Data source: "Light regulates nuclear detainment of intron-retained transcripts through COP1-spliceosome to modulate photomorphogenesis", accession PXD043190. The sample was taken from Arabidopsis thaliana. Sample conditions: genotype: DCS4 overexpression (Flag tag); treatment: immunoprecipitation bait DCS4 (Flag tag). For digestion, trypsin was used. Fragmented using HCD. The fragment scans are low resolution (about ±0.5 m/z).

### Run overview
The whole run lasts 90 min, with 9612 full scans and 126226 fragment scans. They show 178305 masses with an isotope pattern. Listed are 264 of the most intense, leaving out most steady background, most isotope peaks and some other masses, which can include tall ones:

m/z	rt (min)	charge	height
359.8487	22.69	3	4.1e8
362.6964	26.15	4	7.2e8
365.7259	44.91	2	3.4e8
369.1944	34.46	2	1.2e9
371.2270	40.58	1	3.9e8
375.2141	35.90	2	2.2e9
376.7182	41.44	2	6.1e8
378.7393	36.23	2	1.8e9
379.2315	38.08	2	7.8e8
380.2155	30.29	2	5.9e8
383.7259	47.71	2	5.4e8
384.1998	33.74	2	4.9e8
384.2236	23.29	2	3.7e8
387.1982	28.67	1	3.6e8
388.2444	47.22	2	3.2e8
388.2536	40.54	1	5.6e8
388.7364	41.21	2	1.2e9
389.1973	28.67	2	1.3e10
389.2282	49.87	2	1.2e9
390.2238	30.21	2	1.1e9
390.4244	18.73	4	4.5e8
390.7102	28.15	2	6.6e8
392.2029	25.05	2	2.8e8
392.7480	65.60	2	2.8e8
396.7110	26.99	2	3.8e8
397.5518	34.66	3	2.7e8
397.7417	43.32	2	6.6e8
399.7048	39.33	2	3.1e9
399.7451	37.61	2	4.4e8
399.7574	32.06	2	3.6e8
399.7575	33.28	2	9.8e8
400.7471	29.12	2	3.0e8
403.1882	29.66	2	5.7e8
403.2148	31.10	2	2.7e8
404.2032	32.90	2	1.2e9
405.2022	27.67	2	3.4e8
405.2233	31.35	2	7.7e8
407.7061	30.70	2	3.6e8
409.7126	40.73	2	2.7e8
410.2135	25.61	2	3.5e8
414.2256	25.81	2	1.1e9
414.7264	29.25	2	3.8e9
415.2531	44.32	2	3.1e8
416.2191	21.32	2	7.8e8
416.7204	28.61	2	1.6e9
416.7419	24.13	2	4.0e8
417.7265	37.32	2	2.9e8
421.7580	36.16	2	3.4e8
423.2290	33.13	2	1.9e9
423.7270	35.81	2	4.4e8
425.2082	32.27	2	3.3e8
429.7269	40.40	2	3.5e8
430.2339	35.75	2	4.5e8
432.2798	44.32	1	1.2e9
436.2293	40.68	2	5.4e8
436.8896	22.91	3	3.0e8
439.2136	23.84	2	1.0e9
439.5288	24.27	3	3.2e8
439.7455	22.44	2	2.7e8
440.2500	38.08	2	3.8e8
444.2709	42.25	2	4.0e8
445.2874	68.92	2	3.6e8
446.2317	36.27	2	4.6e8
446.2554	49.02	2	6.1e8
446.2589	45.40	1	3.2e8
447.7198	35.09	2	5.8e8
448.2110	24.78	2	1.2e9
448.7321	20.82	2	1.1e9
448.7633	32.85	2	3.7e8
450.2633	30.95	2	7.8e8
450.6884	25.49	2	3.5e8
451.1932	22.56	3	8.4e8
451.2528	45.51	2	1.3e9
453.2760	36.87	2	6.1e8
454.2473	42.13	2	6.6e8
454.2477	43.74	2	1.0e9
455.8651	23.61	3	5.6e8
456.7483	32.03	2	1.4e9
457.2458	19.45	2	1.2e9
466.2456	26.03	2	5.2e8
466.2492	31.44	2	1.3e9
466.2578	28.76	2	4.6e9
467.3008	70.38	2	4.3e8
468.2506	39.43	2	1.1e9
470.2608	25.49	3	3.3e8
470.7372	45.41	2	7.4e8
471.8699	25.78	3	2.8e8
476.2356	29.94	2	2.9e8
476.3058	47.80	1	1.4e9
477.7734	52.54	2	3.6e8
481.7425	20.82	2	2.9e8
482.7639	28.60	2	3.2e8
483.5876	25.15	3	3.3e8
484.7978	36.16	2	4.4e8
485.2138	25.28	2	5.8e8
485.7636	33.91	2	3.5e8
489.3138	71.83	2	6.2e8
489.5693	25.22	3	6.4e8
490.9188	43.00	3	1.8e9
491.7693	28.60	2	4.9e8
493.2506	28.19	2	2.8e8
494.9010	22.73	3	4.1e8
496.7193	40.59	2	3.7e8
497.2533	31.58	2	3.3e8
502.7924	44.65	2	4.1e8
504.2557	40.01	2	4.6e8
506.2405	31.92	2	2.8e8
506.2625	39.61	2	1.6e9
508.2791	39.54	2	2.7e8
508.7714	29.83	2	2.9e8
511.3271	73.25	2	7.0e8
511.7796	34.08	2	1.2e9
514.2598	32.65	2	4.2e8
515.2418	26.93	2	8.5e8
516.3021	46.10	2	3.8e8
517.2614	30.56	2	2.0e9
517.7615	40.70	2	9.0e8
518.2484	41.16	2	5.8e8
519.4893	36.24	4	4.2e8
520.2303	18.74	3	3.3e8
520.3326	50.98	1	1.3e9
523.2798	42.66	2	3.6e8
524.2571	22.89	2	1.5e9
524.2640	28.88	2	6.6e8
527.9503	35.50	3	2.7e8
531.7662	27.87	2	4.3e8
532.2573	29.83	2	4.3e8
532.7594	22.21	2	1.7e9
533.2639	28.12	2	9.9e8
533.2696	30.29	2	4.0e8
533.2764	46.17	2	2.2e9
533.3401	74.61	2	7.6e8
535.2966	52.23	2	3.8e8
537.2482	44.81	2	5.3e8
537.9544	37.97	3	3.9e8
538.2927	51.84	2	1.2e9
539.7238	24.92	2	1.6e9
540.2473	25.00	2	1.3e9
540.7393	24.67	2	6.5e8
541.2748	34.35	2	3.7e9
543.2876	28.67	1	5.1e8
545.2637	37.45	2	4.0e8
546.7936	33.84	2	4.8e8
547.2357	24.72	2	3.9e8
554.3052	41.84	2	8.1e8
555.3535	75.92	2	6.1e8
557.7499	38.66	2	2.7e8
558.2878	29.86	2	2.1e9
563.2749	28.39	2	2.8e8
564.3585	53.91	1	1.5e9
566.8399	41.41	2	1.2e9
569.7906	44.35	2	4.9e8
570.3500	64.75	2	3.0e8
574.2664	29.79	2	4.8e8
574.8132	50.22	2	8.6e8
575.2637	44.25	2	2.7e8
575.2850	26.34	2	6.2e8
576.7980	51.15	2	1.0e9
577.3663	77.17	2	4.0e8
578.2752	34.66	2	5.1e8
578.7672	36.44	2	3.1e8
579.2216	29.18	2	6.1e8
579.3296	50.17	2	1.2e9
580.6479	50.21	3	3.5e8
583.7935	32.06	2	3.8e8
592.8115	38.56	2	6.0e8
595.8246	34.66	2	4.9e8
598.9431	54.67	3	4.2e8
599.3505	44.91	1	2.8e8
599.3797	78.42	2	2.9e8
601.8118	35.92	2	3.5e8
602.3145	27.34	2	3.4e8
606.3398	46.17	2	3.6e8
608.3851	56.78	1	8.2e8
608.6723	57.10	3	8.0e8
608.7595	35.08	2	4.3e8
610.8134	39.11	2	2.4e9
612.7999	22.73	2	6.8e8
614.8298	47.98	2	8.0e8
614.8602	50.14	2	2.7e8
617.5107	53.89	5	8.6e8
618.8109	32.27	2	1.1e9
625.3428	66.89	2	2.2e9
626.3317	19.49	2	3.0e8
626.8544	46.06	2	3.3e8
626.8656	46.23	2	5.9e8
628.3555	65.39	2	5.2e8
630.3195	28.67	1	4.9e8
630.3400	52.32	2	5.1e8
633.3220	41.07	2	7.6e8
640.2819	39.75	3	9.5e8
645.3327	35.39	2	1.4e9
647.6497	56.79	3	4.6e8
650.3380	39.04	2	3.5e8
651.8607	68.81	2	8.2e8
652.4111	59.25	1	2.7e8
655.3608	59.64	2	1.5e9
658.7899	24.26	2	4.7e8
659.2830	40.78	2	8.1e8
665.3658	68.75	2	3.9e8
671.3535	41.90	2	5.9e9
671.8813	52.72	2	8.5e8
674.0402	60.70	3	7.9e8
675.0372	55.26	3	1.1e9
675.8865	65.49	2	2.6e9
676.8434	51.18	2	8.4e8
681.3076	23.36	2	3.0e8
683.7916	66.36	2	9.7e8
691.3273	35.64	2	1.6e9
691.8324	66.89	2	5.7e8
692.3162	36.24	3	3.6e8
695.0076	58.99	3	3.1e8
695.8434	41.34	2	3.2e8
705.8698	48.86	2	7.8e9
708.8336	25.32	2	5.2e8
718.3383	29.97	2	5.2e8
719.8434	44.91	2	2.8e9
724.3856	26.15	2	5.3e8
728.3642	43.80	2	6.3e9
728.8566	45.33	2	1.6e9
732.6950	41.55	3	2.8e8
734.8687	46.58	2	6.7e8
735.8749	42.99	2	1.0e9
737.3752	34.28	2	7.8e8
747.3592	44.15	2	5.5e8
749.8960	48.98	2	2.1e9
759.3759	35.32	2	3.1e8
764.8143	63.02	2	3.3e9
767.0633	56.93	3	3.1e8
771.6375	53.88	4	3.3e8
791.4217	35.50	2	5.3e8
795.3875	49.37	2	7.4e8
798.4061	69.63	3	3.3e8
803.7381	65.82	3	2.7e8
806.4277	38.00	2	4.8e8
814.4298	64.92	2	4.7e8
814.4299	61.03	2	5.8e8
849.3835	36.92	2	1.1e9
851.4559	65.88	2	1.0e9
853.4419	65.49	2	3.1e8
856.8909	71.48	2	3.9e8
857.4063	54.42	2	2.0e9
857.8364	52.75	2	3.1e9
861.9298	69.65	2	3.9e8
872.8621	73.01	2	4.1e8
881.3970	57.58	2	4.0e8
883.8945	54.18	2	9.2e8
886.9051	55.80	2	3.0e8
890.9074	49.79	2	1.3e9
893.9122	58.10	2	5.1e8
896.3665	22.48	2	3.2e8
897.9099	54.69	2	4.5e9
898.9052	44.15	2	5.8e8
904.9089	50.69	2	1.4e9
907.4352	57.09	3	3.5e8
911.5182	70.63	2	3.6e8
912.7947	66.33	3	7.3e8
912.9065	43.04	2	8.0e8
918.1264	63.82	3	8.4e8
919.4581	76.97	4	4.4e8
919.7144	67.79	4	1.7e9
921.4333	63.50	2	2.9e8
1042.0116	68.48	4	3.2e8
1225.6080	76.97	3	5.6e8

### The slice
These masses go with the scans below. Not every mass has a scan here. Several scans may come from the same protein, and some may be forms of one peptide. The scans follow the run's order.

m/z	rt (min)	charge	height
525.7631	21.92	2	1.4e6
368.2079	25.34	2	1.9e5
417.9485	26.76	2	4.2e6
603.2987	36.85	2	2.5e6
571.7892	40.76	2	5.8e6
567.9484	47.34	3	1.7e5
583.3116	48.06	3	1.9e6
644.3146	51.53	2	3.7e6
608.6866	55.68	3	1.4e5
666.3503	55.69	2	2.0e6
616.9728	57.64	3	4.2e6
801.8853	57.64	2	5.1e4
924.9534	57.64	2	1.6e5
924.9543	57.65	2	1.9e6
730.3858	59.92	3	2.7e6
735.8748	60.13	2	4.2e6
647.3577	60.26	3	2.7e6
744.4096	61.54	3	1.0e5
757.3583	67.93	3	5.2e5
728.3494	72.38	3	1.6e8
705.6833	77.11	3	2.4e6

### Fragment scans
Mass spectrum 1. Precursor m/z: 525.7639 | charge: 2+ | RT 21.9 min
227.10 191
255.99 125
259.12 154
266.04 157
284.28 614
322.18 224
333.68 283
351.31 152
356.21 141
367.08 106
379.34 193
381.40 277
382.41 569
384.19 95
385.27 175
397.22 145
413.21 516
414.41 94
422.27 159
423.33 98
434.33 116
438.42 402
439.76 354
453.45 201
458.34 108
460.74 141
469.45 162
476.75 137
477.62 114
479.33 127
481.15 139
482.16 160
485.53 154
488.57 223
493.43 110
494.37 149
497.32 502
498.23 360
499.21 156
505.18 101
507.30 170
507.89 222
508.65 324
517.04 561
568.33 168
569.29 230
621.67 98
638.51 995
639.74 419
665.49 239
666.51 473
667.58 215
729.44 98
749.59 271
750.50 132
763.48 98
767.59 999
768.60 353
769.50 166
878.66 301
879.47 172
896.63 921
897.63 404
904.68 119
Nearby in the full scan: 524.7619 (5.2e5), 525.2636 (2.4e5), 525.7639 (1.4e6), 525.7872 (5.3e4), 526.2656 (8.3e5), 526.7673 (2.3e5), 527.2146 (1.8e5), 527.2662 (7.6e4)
Peak annotations: 381.40 -> y3 +PHK; 438.42 -> y4 +G; 638.51 -> y6 +IS; 767.59 -> y7 +E; 896.63 -> y8 +E; 497.32 -> y9++ +P; 413.21 -> b4; 904.68 -> b9; 385.27 -> a4; 284.28 -> y2 or b3; 749.59 -> y7-H2O or b8-H2O; 517.04 -> precursor-H2O++; 414.41 -> b4 M+1; 768.60 -> y7 M+1; 897.63 -> y8 M+1
Possible identities:
* GPEEISGPHK, high, 99%
Source protein: 2-hydroxyacyl-CoA lyase (HACL, Q9LF46)

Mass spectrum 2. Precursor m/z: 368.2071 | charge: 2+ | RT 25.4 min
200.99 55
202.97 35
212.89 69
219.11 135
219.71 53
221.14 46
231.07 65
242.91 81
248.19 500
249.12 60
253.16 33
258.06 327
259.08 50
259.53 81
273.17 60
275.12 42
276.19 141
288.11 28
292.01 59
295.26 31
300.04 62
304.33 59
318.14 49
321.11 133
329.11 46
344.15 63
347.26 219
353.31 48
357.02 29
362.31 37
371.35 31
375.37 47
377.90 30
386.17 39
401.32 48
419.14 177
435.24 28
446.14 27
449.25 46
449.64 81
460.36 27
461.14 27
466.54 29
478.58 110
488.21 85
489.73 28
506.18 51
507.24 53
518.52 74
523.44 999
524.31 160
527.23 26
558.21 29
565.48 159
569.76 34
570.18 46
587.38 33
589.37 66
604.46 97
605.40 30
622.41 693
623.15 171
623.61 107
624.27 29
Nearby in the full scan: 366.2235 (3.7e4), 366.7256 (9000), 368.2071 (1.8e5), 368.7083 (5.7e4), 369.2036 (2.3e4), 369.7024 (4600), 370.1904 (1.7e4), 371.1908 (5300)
Peak annotations: 248.19 -> y2 +TK; 347.26 -> y3 +V; 565.48 -> y5 +SM; 622.41 -> y6 +G; 258.06 -> b3 +LGS; 488.21 -> b5 +MV; 589.37 -> b6 +T
Possible identities:
* LGSMVTK, high, 99%
Source protein: External alternative NAD(P)H-ubiquinone oxidoreductase B2, mitochondrial (NDB2, Q94BV7)

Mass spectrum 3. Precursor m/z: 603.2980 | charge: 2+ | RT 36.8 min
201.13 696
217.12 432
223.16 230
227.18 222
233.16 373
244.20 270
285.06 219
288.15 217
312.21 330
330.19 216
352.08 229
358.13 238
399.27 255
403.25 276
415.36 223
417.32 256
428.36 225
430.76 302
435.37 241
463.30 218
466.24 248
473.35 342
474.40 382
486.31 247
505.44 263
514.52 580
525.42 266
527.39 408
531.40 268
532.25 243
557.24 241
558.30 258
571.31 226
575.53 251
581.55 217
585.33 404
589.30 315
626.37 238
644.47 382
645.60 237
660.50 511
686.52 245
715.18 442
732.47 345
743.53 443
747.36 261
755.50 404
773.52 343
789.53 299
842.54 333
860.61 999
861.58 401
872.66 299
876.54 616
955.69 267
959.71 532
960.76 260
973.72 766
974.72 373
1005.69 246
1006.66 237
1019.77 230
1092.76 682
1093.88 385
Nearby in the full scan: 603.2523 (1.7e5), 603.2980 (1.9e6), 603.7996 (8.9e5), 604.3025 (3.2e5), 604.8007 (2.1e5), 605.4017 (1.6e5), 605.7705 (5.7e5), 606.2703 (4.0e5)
Peak annotations: 233.16 -> y2 +VD; 474.40 -> y4 +KL; 589.30 -> y5 +D; 660.50 -> y6 +A; 789.53 -> y7 +E; 876.54 -> y8 +S; 1005.69 -> y9 +E; 1092.76 -> y10 +S; 201.13 -> b2 +IS; 330.19 -> b3 +E; 417.32 -> b4 +S; 732.47 -> b7 +EAD; 860.61 -> b8 +K; 973.72 -> b9 +L; 312.21 -> b3-H2O; 399.27 -> b4-H2O; 842.54 -> b8-H2O; 955.69 -> b9-H2O; 861.58 -> b8 M+1; 974.72 -> b9 M+1; 1093.88 -> y10 M+1
Possible identities:
* ISESEADKLVD, high, 99%
Source protein: 2-hydroxyacyl-CoA lyase (HACL, Q9LF46)

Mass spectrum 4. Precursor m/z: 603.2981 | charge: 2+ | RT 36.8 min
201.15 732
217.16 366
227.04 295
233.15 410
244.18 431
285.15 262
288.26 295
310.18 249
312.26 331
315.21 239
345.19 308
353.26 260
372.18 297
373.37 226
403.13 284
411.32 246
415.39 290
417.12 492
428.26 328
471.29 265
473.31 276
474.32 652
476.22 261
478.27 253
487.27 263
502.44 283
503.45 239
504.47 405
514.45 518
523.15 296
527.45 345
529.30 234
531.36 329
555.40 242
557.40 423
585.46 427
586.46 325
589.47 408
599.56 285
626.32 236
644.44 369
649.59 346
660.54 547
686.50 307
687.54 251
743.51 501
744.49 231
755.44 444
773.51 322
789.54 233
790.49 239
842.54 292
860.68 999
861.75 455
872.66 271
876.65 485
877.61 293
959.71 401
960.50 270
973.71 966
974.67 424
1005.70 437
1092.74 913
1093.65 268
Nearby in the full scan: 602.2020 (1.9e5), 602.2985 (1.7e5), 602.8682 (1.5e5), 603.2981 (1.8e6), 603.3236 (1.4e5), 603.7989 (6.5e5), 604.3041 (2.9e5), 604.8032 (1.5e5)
Same precursor as scan 3 and at about the same time. Shared peaks include that scan's y2, y4, y5, y6, y7, y8, y9 and y10.
Peak annotations: 233.15 -> y2 +VD; 474.32 -> y4 +KL; 589.47 -> y5 +D; 660.54 -> y6 +A; 789.54 -> y7 +E; 876.65 -> y8 +S; 1005.70 -> y9 +E; 1092.74 -> y10 +S; 201.15 -> b2 +IS; 417.12 -> b4 +ES; 860.68 -> b8; 973.71 -> b9 +L; 312.26 -> b3-H2O; 599.56 -> b6-H2O; 842.54 -> b8-H2O; 861.75 -> b8 M+1; 877.61 -> y8 M+1; 974.67 -> b9 M+1; 1093.65 -> y10 M+1
Possible identities:
* ISESEADKLVD, high, 99%
Source protein: 2-hydroxyacyl-CoA lyase (HACL, Q9LF46)

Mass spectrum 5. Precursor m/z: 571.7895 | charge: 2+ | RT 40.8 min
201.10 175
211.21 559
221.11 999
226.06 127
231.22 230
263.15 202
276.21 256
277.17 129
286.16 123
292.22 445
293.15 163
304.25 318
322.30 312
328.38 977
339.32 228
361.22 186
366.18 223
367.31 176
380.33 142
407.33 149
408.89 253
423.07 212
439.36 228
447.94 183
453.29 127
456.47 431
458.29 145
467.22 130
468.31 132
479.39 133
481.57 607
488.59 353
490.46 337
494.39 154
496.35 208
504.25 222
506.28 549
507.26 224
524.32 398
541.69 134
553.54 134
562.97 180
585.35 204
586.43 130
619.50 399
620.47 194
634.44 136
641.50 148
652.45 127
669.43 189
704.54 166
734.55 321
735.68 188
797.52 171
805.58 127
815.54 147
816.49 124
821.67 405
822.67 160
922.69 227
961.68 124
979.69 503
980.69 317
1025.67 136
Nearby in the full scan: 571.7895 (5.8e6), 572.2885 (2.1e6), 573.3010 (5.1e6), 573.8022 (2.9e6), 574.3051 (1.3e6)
Peak annotations: 231.22 -> y2 +IV; 328.38 -> y3 +P; 456.47 -> y4 +K; 619.50 -> y5 +Y; 734.55 -> y6 +D; 821.67 -> y7 +S; 922.69 -> y8 +T; 979.69 -> y9 +G; 490.46 -> y9++; 221.11 -> b2 +YG; 322.30 -> b3 +T; 524.32 -> b5 +SD; 815.54 -> b7 +YK; 1025.67 -> b9 +PI; 961.68 -> y9-H2O; 304.25 -> b3-H2O; 506.28 -> b5-H2O; 669.43 -> b6-H2O; 797.52 -> b7-H2O; 496.35 -> a5; 562.97 -> precursor-H2O++; 507.26 -> b5-H2O M+1; 620.47 -> y5 M+1; 735.68 -> y6 M+1; 822.67 -> y7 M+1; 980.69 -> y9 M+1
Possible identities:
* YGTSDYKPIV, high, 99%
Source protein: Probable alpha,alpha-trehalose-phosphate synthase [UDP-forming] 8 (TPS8, Q0WUI9)

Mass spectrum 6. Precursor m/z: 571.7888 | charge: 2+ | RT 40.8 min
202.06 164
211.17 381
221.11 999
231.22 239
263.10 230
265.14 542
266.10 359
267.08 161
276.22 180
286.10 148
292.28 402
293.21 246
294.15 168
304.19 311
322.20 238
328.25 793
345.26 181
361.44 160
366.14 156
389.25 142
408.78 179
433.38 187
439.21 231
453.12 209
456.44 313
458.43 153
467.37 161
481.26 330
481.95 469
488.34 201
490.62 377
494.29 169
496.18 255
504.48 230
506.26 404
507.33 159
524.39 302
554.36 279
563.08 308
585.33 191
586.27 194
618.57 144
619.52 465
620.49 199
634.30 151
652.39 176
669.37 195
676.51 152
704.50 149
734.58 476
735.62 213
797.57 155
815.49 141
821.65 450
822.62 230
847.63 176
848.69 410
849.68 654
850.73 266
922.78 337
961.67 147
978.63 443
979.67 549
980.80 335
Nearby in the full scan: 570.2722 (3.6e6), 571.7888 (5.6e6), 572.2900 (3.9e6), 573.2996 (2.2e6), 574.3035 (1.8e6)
The same precursor as scan 5 and at about the same time. Shared peaks include that scan's y3, y4, y5, y6, y7, y8, y9 and y9++.
Peak annotations: 231.22 -> y2 +IV; 328.25 -> y3 +P; 456.44 -> y4 +K; 619.52 -> y5 +Y; 734.58 -> y6 +D; 821.65 -> y7 +S; 922.78 -> y8 +T; 979.67 -> y9 +G; 490.62 -> y9++; 221.11 -> b2 +YG; 322.20 -> b3 +T; 524.39 -> b5 +SD; 815.49 -> b7 +YK; 961.67 -> y9-H2O; 304.19 -> b3-H2O; 669.37 -> b6-H2O; 797.57 -> b7-H2O; 563.08 -> precursor-H2O++; 620.49 -> y5 M+1; 735.62 -> y6 M+1; 822.62 -> y7 M+1; 980.80 -> y9 M+1
Possible identities:
* YGTSDYKPIV, high, 99%
Source protein: Probable alpha,alpha-trehalose-phosphate synthase [UDP-forming] 8 (TPS8, Q0WUI9)

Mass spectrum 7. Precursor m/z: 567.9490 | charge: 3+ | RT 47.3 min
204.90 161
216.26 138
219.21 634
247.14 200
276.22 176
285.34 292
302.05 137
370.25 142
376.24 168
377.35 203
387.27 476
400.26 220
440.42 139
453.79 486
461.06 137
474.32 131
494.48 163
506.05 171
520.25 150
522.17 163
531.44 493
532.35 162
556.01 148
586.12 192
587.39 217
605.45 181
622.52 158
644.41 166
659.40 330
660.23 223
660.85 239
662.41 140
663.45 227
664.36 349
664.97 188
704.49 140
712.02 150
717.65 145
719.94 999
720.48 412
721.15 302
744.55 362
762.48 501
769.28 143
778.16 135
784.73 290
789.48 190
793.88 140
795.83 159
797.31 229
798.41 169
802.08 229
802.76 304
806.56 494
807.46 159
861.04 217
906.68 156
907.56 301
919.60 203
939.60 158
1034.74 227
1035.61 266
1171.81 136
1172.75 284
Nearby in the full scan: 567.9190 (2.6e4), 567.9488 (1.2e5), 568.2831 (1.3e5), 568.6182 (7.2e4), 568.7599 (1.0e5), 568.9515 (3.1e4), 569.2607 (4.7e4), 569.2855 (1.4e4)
Peak annotations: 387.27 -> y3 +PDR; 474.32 -> y4 +S; 659.40 -> y6 +QG; 806.56 -> y7 +F; 919.60 -> y8 +I; 1034.74 -> y9 +D; 664.36 -> y12++ +GVH; 802.08 -> y14++ +FQ; 789.48 -> y7-NH3; 219.21 -> a2; 531.44 -> y5 or b5; 1171.81 -> b10 or y10; 807.46 -> y7 M+1
Possible identities:
* VFQGVHDIFQGSPDR, high, 99%
Source protein: CobW C-terminal domain-containing protein (At1g80480, A0A654ESB2)

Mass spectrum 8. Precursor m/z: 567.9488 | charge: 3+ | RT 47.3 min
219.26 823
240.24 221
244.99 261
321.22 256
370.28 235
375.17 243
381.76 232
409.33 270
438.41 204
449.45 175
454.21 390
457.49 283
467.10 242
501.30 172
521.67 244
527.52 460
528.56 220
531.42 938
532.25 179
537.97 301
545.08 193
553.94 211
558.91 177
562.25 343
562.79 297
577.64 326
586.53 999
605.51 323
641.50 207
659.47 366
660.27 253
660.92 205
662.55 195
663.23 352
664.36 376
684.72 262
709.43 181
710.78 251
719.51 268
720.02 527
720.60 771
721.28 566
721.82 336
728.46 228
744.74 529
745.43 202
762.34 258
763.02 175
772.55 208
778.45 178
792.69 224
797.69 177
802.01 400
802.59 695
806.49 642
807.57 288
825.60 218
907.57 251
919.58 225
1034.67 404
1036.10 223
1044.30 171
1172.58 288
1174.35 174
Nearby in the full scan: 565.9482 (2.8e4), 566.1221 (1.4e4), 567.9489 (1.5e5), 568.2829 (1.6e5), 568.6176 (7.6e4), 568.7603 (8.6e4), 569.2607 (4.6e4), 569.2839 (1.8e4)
The same precursor as scan 7 and at about the same time. The peaks in common include scan 7's y6, y7, y8, y9, y12++ and y14++.
Peak annotations: 659.47 -> y6; 806.49 -> y7 +F; 919.58 -> y8 +I; 1034.67 -> y9 +D; 664.36 -> y12++ +GVH; 728.46 -> y13++ +Q; 802.01 -> y14++ +F; 370.28 -> y3-NH3; 719.51 -> y13-H2O++; 219.26 -> a2; 531.42 -> y5 or b5; 577.64 -> b10-H2O++ or y10-H2O++; 586.53 -> y10++ or b10++; 562.25 -> precursor-H2O+++; 807.57 -> y7 M+1
Possible identities:
* VFQGVHDIFQGSPDR, high, 99%
Source protein: CobW C-terminal domain-containing protein (At1g80480, A0A654ESB2)

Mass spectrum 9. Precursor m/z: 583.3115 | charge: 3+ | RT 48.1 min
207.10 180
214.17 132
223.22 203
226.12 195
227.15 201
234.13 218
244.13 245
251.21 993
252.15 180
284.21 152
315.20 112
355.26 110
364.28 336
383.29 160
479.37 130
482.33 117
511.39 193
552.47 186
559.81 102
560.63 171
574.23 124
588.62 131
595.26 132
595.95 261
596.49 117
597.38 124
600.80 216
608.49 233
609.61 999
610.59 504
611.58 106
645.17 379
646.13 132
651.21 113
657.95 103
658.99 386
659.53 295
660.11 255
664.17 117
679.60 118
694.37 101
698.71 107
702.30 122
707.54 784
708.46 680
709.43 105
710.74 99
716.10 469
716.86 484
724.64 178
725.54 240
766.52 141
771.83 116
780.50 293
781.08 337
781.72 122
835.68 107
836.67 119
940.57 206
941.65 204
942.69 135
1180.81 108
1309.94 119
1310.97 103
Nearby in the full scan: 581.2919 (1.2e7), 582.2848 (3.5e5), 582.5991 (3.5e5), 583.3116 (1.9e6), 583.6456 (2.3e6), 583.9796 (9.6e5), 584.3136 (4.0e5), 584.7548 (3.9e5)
Peak annotations: 251.21 -> b2 +LH; 364.28 -> b3 +L; 479.37 -> b4 +D; 608.49 -> b5 +E; 707.54 -> b6 +V; 835.68 -> b7 +K; 559.81 -> b10++ +PEG; 609.61 -> b11++ +V; 658.99 -> b12++ +V; 716.10 -> b13++ +N; 780.50 -> b14++ +E; 223.22 -> a2
Possible identities:
* LHLDEVKPEGVVNEAV, high, 99%
Source protein: CobW C-terminal domain-containing protein (At1g80480, A0A654ESB2)

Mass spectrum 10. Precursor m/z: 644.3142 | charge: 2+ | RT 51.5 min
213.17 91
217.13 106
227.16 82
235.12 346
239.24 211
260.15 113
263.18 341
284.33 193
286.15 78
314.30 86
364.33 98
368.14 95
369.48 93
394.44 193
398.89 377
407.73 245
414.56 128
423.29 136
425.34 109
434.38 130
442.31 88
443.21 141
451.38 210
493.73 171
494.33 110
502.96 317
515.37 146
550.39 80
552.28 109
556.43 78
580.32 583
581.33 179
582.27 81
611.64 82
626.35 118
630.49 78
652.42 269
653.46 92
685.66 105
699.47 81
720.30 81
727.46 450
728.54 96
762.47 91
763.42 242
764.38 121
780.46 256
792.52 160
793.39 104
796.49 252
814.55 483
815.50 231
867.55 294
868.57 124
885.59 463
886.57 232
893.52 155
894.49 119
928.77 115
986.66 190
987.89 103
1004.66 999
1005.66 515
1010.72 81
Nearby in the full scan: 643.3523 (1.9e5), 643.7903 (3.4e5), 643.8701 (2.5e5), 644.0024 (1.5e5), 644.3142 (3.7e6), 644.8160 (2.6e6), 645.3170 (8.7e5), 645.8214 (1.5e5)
Peak annotations: no ion series assigned
Possible identities: none found

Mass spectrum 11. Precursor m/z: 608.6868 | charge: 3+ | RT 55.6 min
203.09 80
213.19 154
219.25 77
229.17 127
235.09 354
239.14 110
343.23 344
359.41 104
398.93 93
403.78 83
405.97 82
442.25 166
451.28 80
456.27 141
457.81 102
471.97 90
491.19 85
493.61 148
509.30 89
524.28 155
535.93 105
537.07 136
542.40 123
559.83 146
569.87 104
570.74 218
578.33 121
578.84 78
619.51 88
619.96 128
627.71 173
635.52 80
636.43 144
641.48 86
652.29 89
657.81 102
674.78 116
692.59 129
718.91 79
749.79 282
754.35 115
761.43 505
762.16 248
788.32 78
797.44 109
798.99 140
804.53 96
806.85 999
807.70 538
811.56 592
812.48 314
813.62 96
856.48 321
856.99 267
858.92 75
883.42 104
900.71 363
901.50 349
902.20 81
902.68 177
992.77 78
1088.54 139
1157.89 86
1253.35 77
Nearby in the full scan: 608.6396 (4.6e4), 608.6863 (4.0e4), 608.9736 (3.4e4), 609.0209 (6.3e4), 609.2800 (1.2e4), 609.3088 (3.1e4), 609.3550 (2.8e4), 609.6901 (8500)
Peak annotations: 343.23 -> y3 +PVK; 456.27 -> y4 +I; 570.74 -> y10++; 856.48 -> y15++; 509.30 -> y5-H2O; 754.35 -> y7-NH3; 542.40 -> a5
Possible identities:
* LITEINQKLDEAIPVK, low, 45%
Source protein: Heterodimeric geranylgeranyl pyrophosphate synthase small subunit, chloroplastic (GGR, Q39108), if the peptide is right

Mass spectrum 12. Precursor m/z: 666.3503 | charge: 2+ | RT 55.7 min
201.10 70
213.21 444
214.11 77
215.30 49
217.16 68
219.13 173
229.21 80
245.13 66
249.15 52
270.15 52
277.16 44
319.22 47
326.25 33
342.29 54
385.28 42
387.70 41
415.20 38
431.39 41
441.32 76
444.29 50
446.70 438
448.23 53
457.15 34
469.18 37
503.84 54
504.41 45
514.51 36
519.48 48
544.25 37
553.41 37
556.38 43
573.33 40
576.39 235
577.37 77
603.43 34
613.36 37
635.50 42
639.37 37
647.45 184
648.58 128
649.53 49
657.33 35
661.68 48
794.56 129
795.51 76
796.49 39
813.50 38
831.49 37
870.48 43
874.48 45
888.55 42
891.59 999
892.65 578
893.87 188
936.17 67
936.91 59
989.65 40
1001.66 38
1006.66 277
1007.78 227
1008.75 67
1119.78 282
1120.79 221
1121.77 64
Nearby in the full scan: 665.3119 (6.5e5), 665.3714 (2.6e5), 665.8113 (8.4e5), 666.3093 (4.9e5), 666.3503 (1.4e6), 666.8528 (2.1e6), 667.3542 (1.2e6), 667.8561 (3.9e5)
Peak annotations: 319.22 -> y3 +SGR; 448.23 -> y4 +E; 519.48 -> y5 +A; 576.39 -> y6 +G; 647.45 -> y7 +A; 794.56 -> y8 +F; 891.59 -> y9 +P; 446.70 -> y9++; 1006.66 -> y10 +D; 1119.78 -> y11 +I; 213.21 -> b2 +VI; 326.25 -> b3 +I; 441.32 -> b4 +D; 813.50 -> b8; 431.39 -> y4-NH3; 874.48 -> y9-NH3; 989.65 -> y10-NH3; 577.37 -> y6 M+1; 892.65 -> y9 M+1; 1120.79 -> y11 M+1
Possible identities:
* VIIDPFAGAESGR, high, 99%
Source protein: 2-hydroxyacyl-CoA lyase (HACL, Q9LF46)

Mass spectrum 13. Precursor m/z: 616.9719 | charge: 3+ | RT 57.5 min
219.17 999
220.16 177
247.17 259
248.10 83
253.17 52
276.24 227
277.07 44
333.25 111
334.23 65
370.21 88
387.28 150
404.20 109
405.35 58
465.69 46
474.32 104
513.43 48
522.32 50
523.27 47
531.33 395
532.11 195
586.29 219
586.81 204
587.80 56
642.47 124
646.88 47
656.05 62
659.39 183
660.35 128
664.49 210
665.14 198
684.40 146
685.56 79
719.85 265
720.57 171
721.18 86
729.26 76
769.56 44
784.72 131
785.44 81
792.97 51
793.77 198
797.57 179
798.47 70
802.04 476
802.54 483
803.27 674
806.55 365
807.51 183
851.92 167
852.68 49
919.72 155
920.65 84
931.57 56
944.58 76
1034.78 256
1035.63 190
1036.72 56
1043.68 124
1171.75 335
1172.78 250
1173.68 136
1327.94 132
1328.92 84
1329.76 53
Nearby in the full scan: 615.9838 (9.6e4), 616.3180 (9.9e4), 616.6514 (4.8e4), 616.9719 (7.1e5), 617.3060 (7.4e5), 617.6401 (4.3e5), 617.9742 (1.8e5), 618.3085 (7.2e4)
Against scan 7, the neutral mass is about 147.07 Da heavier. The peaks in common include scan 7's y3, y4, y6, y7, y8, y9, y12++ and y14++.
Peak annotations: 387.28 -> y3 +PDR; 474.32 -> y4 +S; 531.33 -> y5 +G; 659.39 -> y6 +Q; 806.55 -> y7 +F; 919.72 -> y8 +I; 1034.78 -> y9 +D; 1171.75 -> y10 +H; 586.29 -> y10++; 1327.94 -> y12 +GV; 664.49 -> y12++; 802.04 -> y14++ +FQ; 851.92 -> y15++ +V; 247.17 -> b2 +FV; 465.69 -> b8++; 1043.68 -> b9 +I; 370.21 -> y3-NH3; 642.47 -> y6-NH3; 792.97 -> y14-H2O++; 797.57 -> b7-H2O; 219.17 -> a2; 807.51 -> y7 M+1; 920.65 -> y8 M+1; 1035.63 -> y9 M+1; 1172.78 -> y10 M+1; 1328.92 -> y12 M+1
Possible identities:
* FVFQGVHDIFQGSPDR, high, 99%
Source protein: CobW C-terminal domain-containing protein (At1g80480, A0A654ESB2)

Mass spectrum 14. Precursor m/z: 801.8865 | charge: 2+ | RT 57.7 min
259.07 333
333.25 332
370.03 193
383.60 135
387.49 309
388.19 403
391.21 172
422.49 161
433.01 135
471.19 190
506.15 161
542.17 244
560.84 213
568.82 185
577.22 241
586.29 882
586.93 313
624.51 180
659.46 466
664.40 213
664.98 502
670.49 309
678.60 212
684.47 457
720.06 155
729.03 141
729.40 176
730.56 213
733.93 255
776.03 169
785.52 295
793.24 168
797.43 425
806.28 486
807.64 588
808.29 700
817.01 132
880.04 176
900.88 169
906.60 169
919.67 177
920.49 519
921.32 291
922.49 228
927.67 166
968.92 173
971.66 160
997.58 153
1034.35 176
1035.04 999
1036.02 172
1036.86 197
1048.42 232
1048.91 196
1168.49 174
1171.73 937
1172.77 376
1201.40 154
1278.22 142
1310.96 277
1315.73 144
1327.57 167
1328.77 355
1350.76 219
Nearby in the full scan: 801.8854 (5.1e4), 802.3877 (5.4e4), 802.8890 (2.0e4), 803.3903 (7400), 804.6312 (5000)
Against scan 8, the neutral mass is about 99.07 Da lighter. The peaks in common include scan 8's y6, y7, y8 and y12++.
Peak annotations: 387.49 -> y3 +PDR; 659.46 -> y6 +QGS; 806.28 -> y7 +F; 919.67 -> y8 +I; 1171.73 -> y10 +HD; 586.29 -> y10++; 1327.57 -> y12 +GV; 664.40 -> y12++; 333.25 -> b3 +FQG; 684.47 -> b6 +VHD; 797.43 -> b7 +I; 927.67 -> b8-NH3; 793.24 -> precursor-H2O++; 1172.77 -> y10 M+1
Possible identities:
* FQGVHDIFQGSPDR, high, 99%
Source protein: CobW C-terminal domain-containing protein (At1g80480, A0A654ESB2)

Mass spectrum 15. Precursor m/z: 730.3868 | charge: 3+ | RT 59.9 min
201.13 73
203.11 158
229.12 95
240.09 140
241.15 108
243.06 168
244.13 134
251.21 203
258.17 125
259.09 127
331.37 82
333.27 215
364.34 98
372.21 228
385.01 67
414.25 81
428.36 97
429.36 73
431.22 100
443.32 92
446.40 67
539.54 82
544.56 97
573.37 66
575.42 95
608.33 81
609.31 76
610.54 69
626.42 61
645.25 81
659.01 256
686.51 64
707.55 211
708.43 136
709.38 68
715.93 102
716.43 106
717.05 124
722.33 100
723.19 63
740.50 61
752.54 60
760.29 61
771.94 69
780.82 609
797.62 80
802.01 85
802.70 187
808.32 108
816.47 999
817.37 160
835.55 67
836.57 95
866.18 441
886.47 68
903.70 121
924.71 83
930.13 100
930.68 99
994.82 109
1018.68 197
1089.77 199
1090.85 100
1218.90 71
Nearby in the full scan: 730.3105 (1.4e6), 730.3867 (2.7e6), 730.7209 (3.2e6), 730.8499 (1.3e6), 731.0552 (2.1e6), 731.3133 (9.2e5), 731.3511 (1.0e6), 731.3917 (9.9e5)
Compared with scan 9, this peptide measures about 441.23 Da heavier. The peaks in common include scan 9's b2, b3, b5, b7, b12++, b13++ and b14++.
Peak annotations: 203.11 -> y2 +IA; 331.37 -> y3 +Q; 251.21 -> b2 +LH; 364.34 -> b3 +L; 240.09 -> b4++ +D; 608.33 -> b5 +E; 835.55 -> b7 +VK; 659.01 -> b12++; 715.93 -> b13++ +N; 780.82 -> b14++ +E; 544.56 -> b15+++ +A; 930.13 -> b17++ +VE; 443.32 -> y4-NH3
Possible identities:
* LHLDEVKPEGVVNEAVEQIA, high, 99%
Source protein: CobW C-terminal domain-containing protein (At1g80480, A0A654ESB2)

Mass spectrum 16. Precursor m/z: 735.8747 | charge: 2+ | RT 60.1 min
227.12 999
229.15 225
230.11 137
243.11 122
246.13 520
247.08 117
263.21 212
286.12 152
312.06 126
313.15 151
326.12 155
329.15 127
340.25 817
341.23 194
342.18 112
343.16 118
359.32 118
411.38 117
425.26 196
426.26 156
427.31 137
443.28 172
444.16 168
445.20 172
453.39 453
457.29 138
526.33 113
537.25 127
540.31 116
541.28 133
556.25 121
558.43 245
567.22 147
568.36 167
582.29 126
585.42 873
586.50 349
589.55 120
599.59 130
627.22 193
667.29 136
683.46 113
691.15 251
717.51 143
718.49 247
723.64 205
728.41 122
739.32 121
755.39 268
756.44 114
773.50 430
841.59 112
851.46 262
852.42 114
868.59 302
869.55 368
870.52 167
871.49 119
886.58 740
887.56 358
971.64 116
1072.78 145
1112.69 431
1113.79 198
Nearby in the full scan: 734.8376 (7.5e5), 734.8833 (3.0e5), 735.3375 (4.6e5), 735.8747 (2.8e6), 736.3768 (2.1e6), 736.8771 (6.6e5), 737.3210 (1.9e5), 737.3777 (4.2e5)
Peak annotations: 246.13 -> y2 +LN; 359.32 -> y3 +I; 585.42 -> y5 +PE; 443.28 -> b5; 558.43 -> b6 +D; 773.50 -> b8 +SQ; 886.58 -> b9 +I; 1112.69 -> b11 +PE; 425.26 -> b5-H2O; 540.31 -> b6-H2O; 541.28 -> b6-NH3; 755.39 -> b8-H2O; 868.59 -> b9-H2O; 869.55 -> b9-NH3; 586.50 -> y5 M+1; 870.52 -> b9-NH3 M+1; 887.56 -> b9 M+1; 1113.79 -> b11 M+1
Possible identities:
* ASGLNDSQIPEILN, high, 99%
Source protein: Ribosomal RNA small subunit methyltransferase J (MAH20.10, Q93VT6)

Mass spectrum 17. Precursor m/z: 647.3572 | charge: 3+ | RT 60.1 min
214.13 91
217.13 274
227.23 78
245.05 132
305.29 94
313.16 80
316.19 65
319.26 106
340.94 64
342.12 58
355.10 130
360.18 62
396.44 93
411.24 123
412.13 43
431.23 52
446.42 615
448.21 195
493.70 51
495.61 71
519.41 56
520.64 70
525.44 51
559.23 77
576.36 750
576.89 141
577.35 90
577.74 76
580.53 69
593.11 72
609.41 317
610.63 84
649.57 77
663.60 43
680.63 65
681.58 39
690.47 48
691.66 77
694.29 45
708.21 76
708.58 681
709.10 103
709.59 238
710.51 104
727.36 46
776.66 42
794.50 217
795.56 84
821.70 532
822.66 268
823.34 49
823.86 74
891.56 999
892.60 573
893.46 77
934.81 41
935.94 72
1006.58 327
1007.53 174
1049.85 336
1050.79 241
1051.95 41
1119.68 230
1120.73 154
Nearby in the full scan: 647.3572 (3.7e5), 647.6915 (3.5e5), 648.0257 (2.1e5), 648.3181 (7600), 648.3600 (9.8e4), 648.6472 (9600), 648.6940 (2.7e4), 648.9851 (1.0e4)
Compared with scan 12, this peptide measures about 608.36 Da heavier. Shared peaks include scan 12's y4, y5, y6, y8, y9, y9++, y10 and y11. Moved by the same mass: that scan's b2 to 821.70 (b8 here), b3 to 934.81 (b9 here), b4 to 1049.85 (b10 here).
Peak annotations: 319.26 -> y3 +SGR; 448.21 -> y4 +E; 519.41 -> y5 +A; 576.36 -> y6 +G; 794.50 -> y8 +FA; 891.56 -> y9 +P; 446.42 -> y9++; 1006.58 -> y10 +D; 1119.68 -> y11 +I; 396.44 -> b4; 609.41 -> b6 +VN; 305.29 -> b6++; 708.58 -> b7 +V; 355.10 -> b7++; 821.70 -> b8 +I; 411.24 -> b8++; 934.81 -> b9 +I; 1049.85 -> b10 +D; 525.44 -> b10++; 690.47 -> b7-H2O; 795.56 -> y8 M+1; 892.60 -> y9 M+1; 1007.53 -> y10 M+1; 1050.79 -> b10 M+1; 1120.73 -> y11 M+1
Possible identities:
* KPAVVNVIIDPFAGAESGR, high, 99%
Source protein: 2-hydroxyacyl-CoA lyase (HACL, Q9LF46)

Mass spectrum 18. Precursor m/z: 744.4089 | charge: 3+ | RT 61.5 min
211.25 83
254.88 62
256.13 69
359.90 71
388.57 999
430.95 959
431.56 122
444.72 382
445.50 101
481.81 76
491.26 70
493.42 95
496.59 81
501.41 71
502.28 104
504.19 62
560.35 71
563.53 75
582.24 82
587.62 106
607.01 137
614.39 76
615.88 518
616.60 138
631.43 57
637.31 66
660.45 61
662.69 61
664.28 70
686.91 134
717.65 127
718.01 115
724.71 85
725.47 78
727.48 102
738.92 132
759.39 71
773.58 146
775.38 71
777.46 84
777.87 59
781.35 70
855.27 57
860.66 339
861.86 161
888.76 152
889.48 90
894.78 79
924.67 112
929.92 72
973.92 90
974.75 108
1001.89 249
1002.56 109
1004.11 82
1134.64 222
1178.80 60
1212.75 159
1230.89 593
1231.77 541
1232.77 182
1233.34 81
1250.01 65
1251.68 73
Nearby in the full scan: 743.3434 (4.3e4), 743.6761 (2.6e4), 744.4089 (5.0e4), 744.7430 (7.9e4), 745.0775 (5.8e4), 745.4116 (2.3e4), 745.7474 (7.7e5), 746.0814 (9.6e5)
Peak annotations: no ion series assigned
Possible identities: unknown

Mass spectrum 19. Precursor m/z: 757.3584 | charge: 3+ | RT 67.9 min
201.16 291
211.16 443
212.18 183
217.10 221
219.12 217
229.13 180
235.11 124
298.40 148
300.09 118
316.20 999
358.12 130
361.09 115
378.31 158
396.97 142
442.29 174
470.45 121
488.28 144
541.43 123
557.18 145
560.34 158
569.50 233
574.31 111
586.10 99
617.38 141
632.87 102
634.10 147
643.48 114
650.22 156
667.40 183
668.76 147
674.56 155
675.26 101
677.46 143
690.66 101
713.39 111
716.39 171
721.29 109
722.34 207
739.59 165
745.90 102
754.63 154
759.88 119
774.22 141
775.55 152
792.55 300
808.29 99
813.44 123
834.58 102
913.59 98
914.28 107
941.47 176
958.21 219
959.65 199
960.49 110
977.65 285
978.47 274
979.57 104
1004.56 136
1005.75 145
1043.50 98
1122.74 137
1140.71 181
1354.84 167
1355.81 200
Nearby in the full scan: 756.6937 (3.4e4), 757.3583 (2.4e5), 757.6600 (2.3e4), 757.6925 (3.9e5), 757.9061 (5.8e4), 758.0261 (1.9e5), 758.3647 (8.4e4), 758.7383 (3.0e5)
Peak annotations: 219.12 -> y2 +LS; 316.20 -> y3 +P; 560.34 -> y5 +PF; 617.38 -> y6 +G; 674.56 -> y7 +G; 201.16 -> b2 +TV; 650.22 -> b7; 721.29 -> b8 +A; 792.55 -> b9 +A; 1140.71 -> b12 +GQY
Possible identities:
* TVGSTGM(+15.99)AAGQYVDLEGGPFPLS, high, 99%
Source protein: Heterodimeric geranylgeranyl pyrophosphate synthase small subunit, chloroplastic (GGR, Q39108)

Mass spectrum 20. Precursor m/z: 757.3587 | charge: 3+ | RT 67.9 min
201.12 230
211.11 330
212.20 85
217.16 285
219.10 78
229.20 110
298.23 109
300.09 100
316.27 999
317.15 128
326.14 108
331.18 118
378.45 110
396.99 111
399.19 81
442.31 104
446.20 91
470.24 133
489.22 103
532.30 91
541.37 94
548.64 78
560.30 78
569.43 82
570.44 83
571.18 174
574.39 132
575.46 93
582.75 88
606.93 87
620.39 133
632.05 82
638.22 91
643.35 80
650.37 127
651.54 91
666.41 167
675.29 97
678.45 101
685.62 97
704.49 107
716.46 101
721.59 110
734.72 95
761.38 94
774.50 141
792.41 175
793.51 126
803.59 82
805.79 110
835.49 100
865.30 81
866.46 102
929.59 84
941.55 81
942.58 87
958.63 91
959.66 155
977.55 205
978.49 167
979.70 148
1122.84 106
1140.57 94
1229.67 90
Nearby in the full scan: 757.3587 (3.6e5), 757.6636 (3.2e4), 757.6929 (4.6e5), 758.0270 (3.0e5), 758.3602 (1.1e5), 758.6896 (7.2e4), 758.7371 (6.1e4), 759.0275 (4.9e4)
Same precursor as scan 19 and at about the same time. Shared peaks include that scan's b7, b9, b12, y2, y3 and y5.
Peak annotations: 219.10 -> y2 +LS; 316.27 -> y3 +P; 560.30 -> y5 +PF; 803.59 -> y8 +EGG; 650.37 -> b7; 792.41 -> b9 +AA; 977.55 -> b11 +GQ; 489.22 -> b11++; 1140.57 -> b12 +Y; 620.39 -> b13++ +V; 734.72 -> b15++ +DL; 298.23 -> y3-H2O; 201.12 -> b2 or y2-H2O
Possible identities:
* TVGSTGM(+15.99)AAGQYVDLEGGPFPLS, high, 99%
Source protein: Heterodimeric geranylgeranyl pyrophosphate synthase small subunit, chloroplastic (GGR, Q39108)

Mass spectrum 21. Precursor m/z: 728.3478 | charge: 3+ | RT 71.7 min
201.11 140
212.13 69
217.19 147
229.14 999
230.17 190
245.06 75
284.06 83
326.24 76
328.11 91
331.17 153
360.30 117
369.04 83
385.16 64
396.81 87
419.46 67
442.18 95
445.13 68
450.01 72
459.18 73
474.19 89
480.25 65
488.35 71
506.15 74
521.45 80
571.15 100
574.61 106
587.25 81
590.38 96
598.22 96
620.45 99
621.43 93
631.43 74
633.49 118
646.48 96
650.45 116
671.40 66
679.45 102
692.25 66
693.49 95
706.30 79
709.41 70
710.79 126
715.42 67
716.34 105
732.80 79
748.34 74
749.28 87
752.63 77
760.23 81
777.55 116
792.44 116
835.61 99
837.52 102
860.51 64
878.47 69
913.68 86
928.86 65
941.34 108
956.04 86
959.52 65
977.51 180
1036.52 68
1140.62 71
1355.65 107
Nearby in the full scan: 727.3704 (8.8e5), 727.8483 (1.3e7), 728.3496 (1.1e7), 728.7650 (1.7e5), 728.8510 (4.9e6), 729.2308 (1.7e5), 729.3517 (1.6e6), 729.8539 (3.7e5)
Compared with scan 19, the neutral mass is about 87.03 Da lighter. Recurring here: scan 19's b2, b7, b9 and b12. Moved by the same mass: scan 19's y3 to 229.14 (y2 here), y7 to 587.25 (y6 here).
Peak annotations: 229.14 -> y2 +PL; 587.25 -> y6; 716.34 -> y7 +E; 201.11 -> b2 +TV; 650.45 -> b7; 792.44 -> b9 +AA; 396.81 -> b9++; 977.51 -> b11 +GQ; 1140.62 -> b12 +Y; 620.45 -> b13++ +V; 860.51 -> y17-H2O++; 959.52 -> b11-H2O; 480.25 -> b11-H2O++
Possible identities:
* TVGSTGM(+15.99)AAGQYVDLEGGPFPL, fairly high, 90%
Source protein: Heterodimeric geranylgeranyl pyrophosphate synthase small subunit, chloroplastic (GGR, Q39108)

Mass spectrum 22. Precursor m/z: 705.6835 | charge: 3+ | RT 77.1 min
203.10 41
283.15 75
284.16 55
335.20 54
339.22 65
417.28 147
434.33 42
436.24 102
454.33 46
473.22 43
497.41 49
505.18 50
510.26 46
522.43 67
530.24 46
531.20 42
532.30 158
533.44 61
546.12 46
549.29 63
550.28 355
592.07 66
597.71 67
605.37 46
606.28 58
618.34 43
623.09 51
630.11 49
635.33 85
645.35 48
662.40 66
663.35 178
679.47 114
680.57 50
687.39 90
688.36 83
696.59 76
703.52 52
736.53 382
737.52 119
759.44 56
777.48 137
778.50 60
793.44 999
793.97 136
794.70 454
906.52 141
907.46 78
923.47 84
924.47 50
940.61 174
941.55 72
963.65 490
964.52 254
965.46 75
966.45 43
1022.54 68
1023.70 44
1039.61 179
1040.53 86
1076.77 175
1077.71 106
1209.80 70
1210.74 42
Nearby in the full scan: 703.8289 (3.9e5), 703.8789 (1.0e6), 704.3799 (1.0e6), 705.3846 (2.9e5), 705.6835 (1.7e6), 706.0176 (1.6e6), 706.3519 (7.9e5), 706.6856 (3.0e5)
Peak annotations: 417.28 -> y3 +LER; 532.30 -> y4 +D; 679.47 -> y5 +F; 736.53 -> y6 +G; 793.44 -> y7 +G; 906.52 -> y8 +I; 963.65 -> y9 +G; 1076.77 -> y10 +L; 335.20 -> b3 +YGN; 434.33 -> b4 +V; 549.29 -> b5 +D; 777.48 -> b7 +LD; 940.61 -> b8 +Y; 1039.61 -> b9 +V; 1209.80 -> b11 +LG; 605.37 -> b11++; 645.35 -> b6-NH3; 759.44 -> b7-H2O; 923.47 -> b8-NH3; 533.44 -> y4 M+1; 680.57 -> y5 M+1; 737.52 -> y6 M+1; 778.50 -> b7 M+1; 907.46 -> y8 M+1; 924.47 -> b8-NH3 M+1; 941.55 -> b8 M+1; 964.52 -> y9 M+1; 1040.53 -> b9 M+1; 1077.71 -> y10 M+1; 1210.74 -> b11 M+1
Possible identities:
* YGNVDLDYVLGIGGFDLER, high, 99%
Source protein: CobW C-terminal domain-containing protein (At1g80480, A0A654ESB2)

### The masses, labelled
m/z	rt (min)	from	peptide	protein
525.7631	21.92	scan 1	GPEEISGPHK	HACL
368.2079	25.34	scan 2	LGSMVTK	NDB2
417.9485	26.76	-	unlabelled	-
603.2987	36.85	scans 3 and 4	ISESEADKLVD	HACL
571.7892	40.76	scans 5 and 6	YGTSDYKPIV	TPS8
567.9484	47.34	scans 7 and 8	VFQGVHDIFQGSPDR	CobW C-terminal domain-containing protein (A0A654ESB2)
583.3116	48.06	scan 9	LHLDEVKPEGVVNEAV	CobW C-terminal domain-containing protein (A0A654ESB2)
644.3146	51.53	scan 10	unlabelled	-
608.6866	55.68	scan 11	LITEINQKLDEAIPVK (only a guess)	GGR, if the peptide is right
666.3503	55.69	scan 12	VIIDPFAGAESGR	HACL
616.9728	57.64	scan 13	FVFQGVHDIFQGSPDR	CobW C-terminal domain-containing protein (A0A654ESB2)
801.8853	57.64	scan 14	FQGVHDIFQGSPDR	CobW C-terminal domain-containing protein (A0A654ESB2)
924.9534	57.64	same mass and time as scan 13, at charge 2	FVFQGVHDIFQGSPDR	CobW C-terminal domain-containing protein (A0A654ESB2)
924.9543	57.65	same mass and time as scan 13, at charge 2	FVFQGVHDIFQGSPDR	CobW C-terminal domain-containing protein (A0A654ESB2)
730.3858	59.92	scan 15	LHLDEVKPEGVVNEAVEQIA	CobW C-terminal domain-containing protein (A0A654ESB2)
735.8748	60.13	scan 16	ASGLNDSQIPEILN	MAH20.10
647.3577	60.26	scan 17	KPAVVNVIIDPFAGAESGR	HACL
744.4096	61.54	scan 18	unlabelled	-
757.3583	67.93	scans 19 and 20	TVGSTGM(+15.99)AAGQYVDLEGGPFPLS	GGR
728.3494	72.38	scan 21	TVGSTGM(+15.99)AAGQYVDLEGGPFPL	GGR
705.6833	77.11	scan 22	YGNVDLDYVLGIGGFDLER	CobW C-terminal domain-containing protein (A0A654ESB2)

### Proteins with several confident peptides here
- Scans 1, 3, 4, 12 and 17: 4 peptides of 2-hydroxyacyl-CoA lyase (HACL, Q9LF46). These scans cover residues 177-187, 494-503 and 549-567 of its 572 residues.
- Scans 7, 8, 9, 13, 14, 15 and 22: 6 peptides of CobW C-terminal domain-containing protein (At1g80480, A0A654ESB2). These scans cover residues 222-241, 280-298 and 396-411 of its 444 residues.
- Scans 19, 20 and 21: 2 peptides of Heterodimeric geranylgeranyl pyrophosphate synthase small subunit, chloroplastic (GGR, Q39108). These scans cover residues 192-214 of its 326 residues. Scan 11 may belong here too.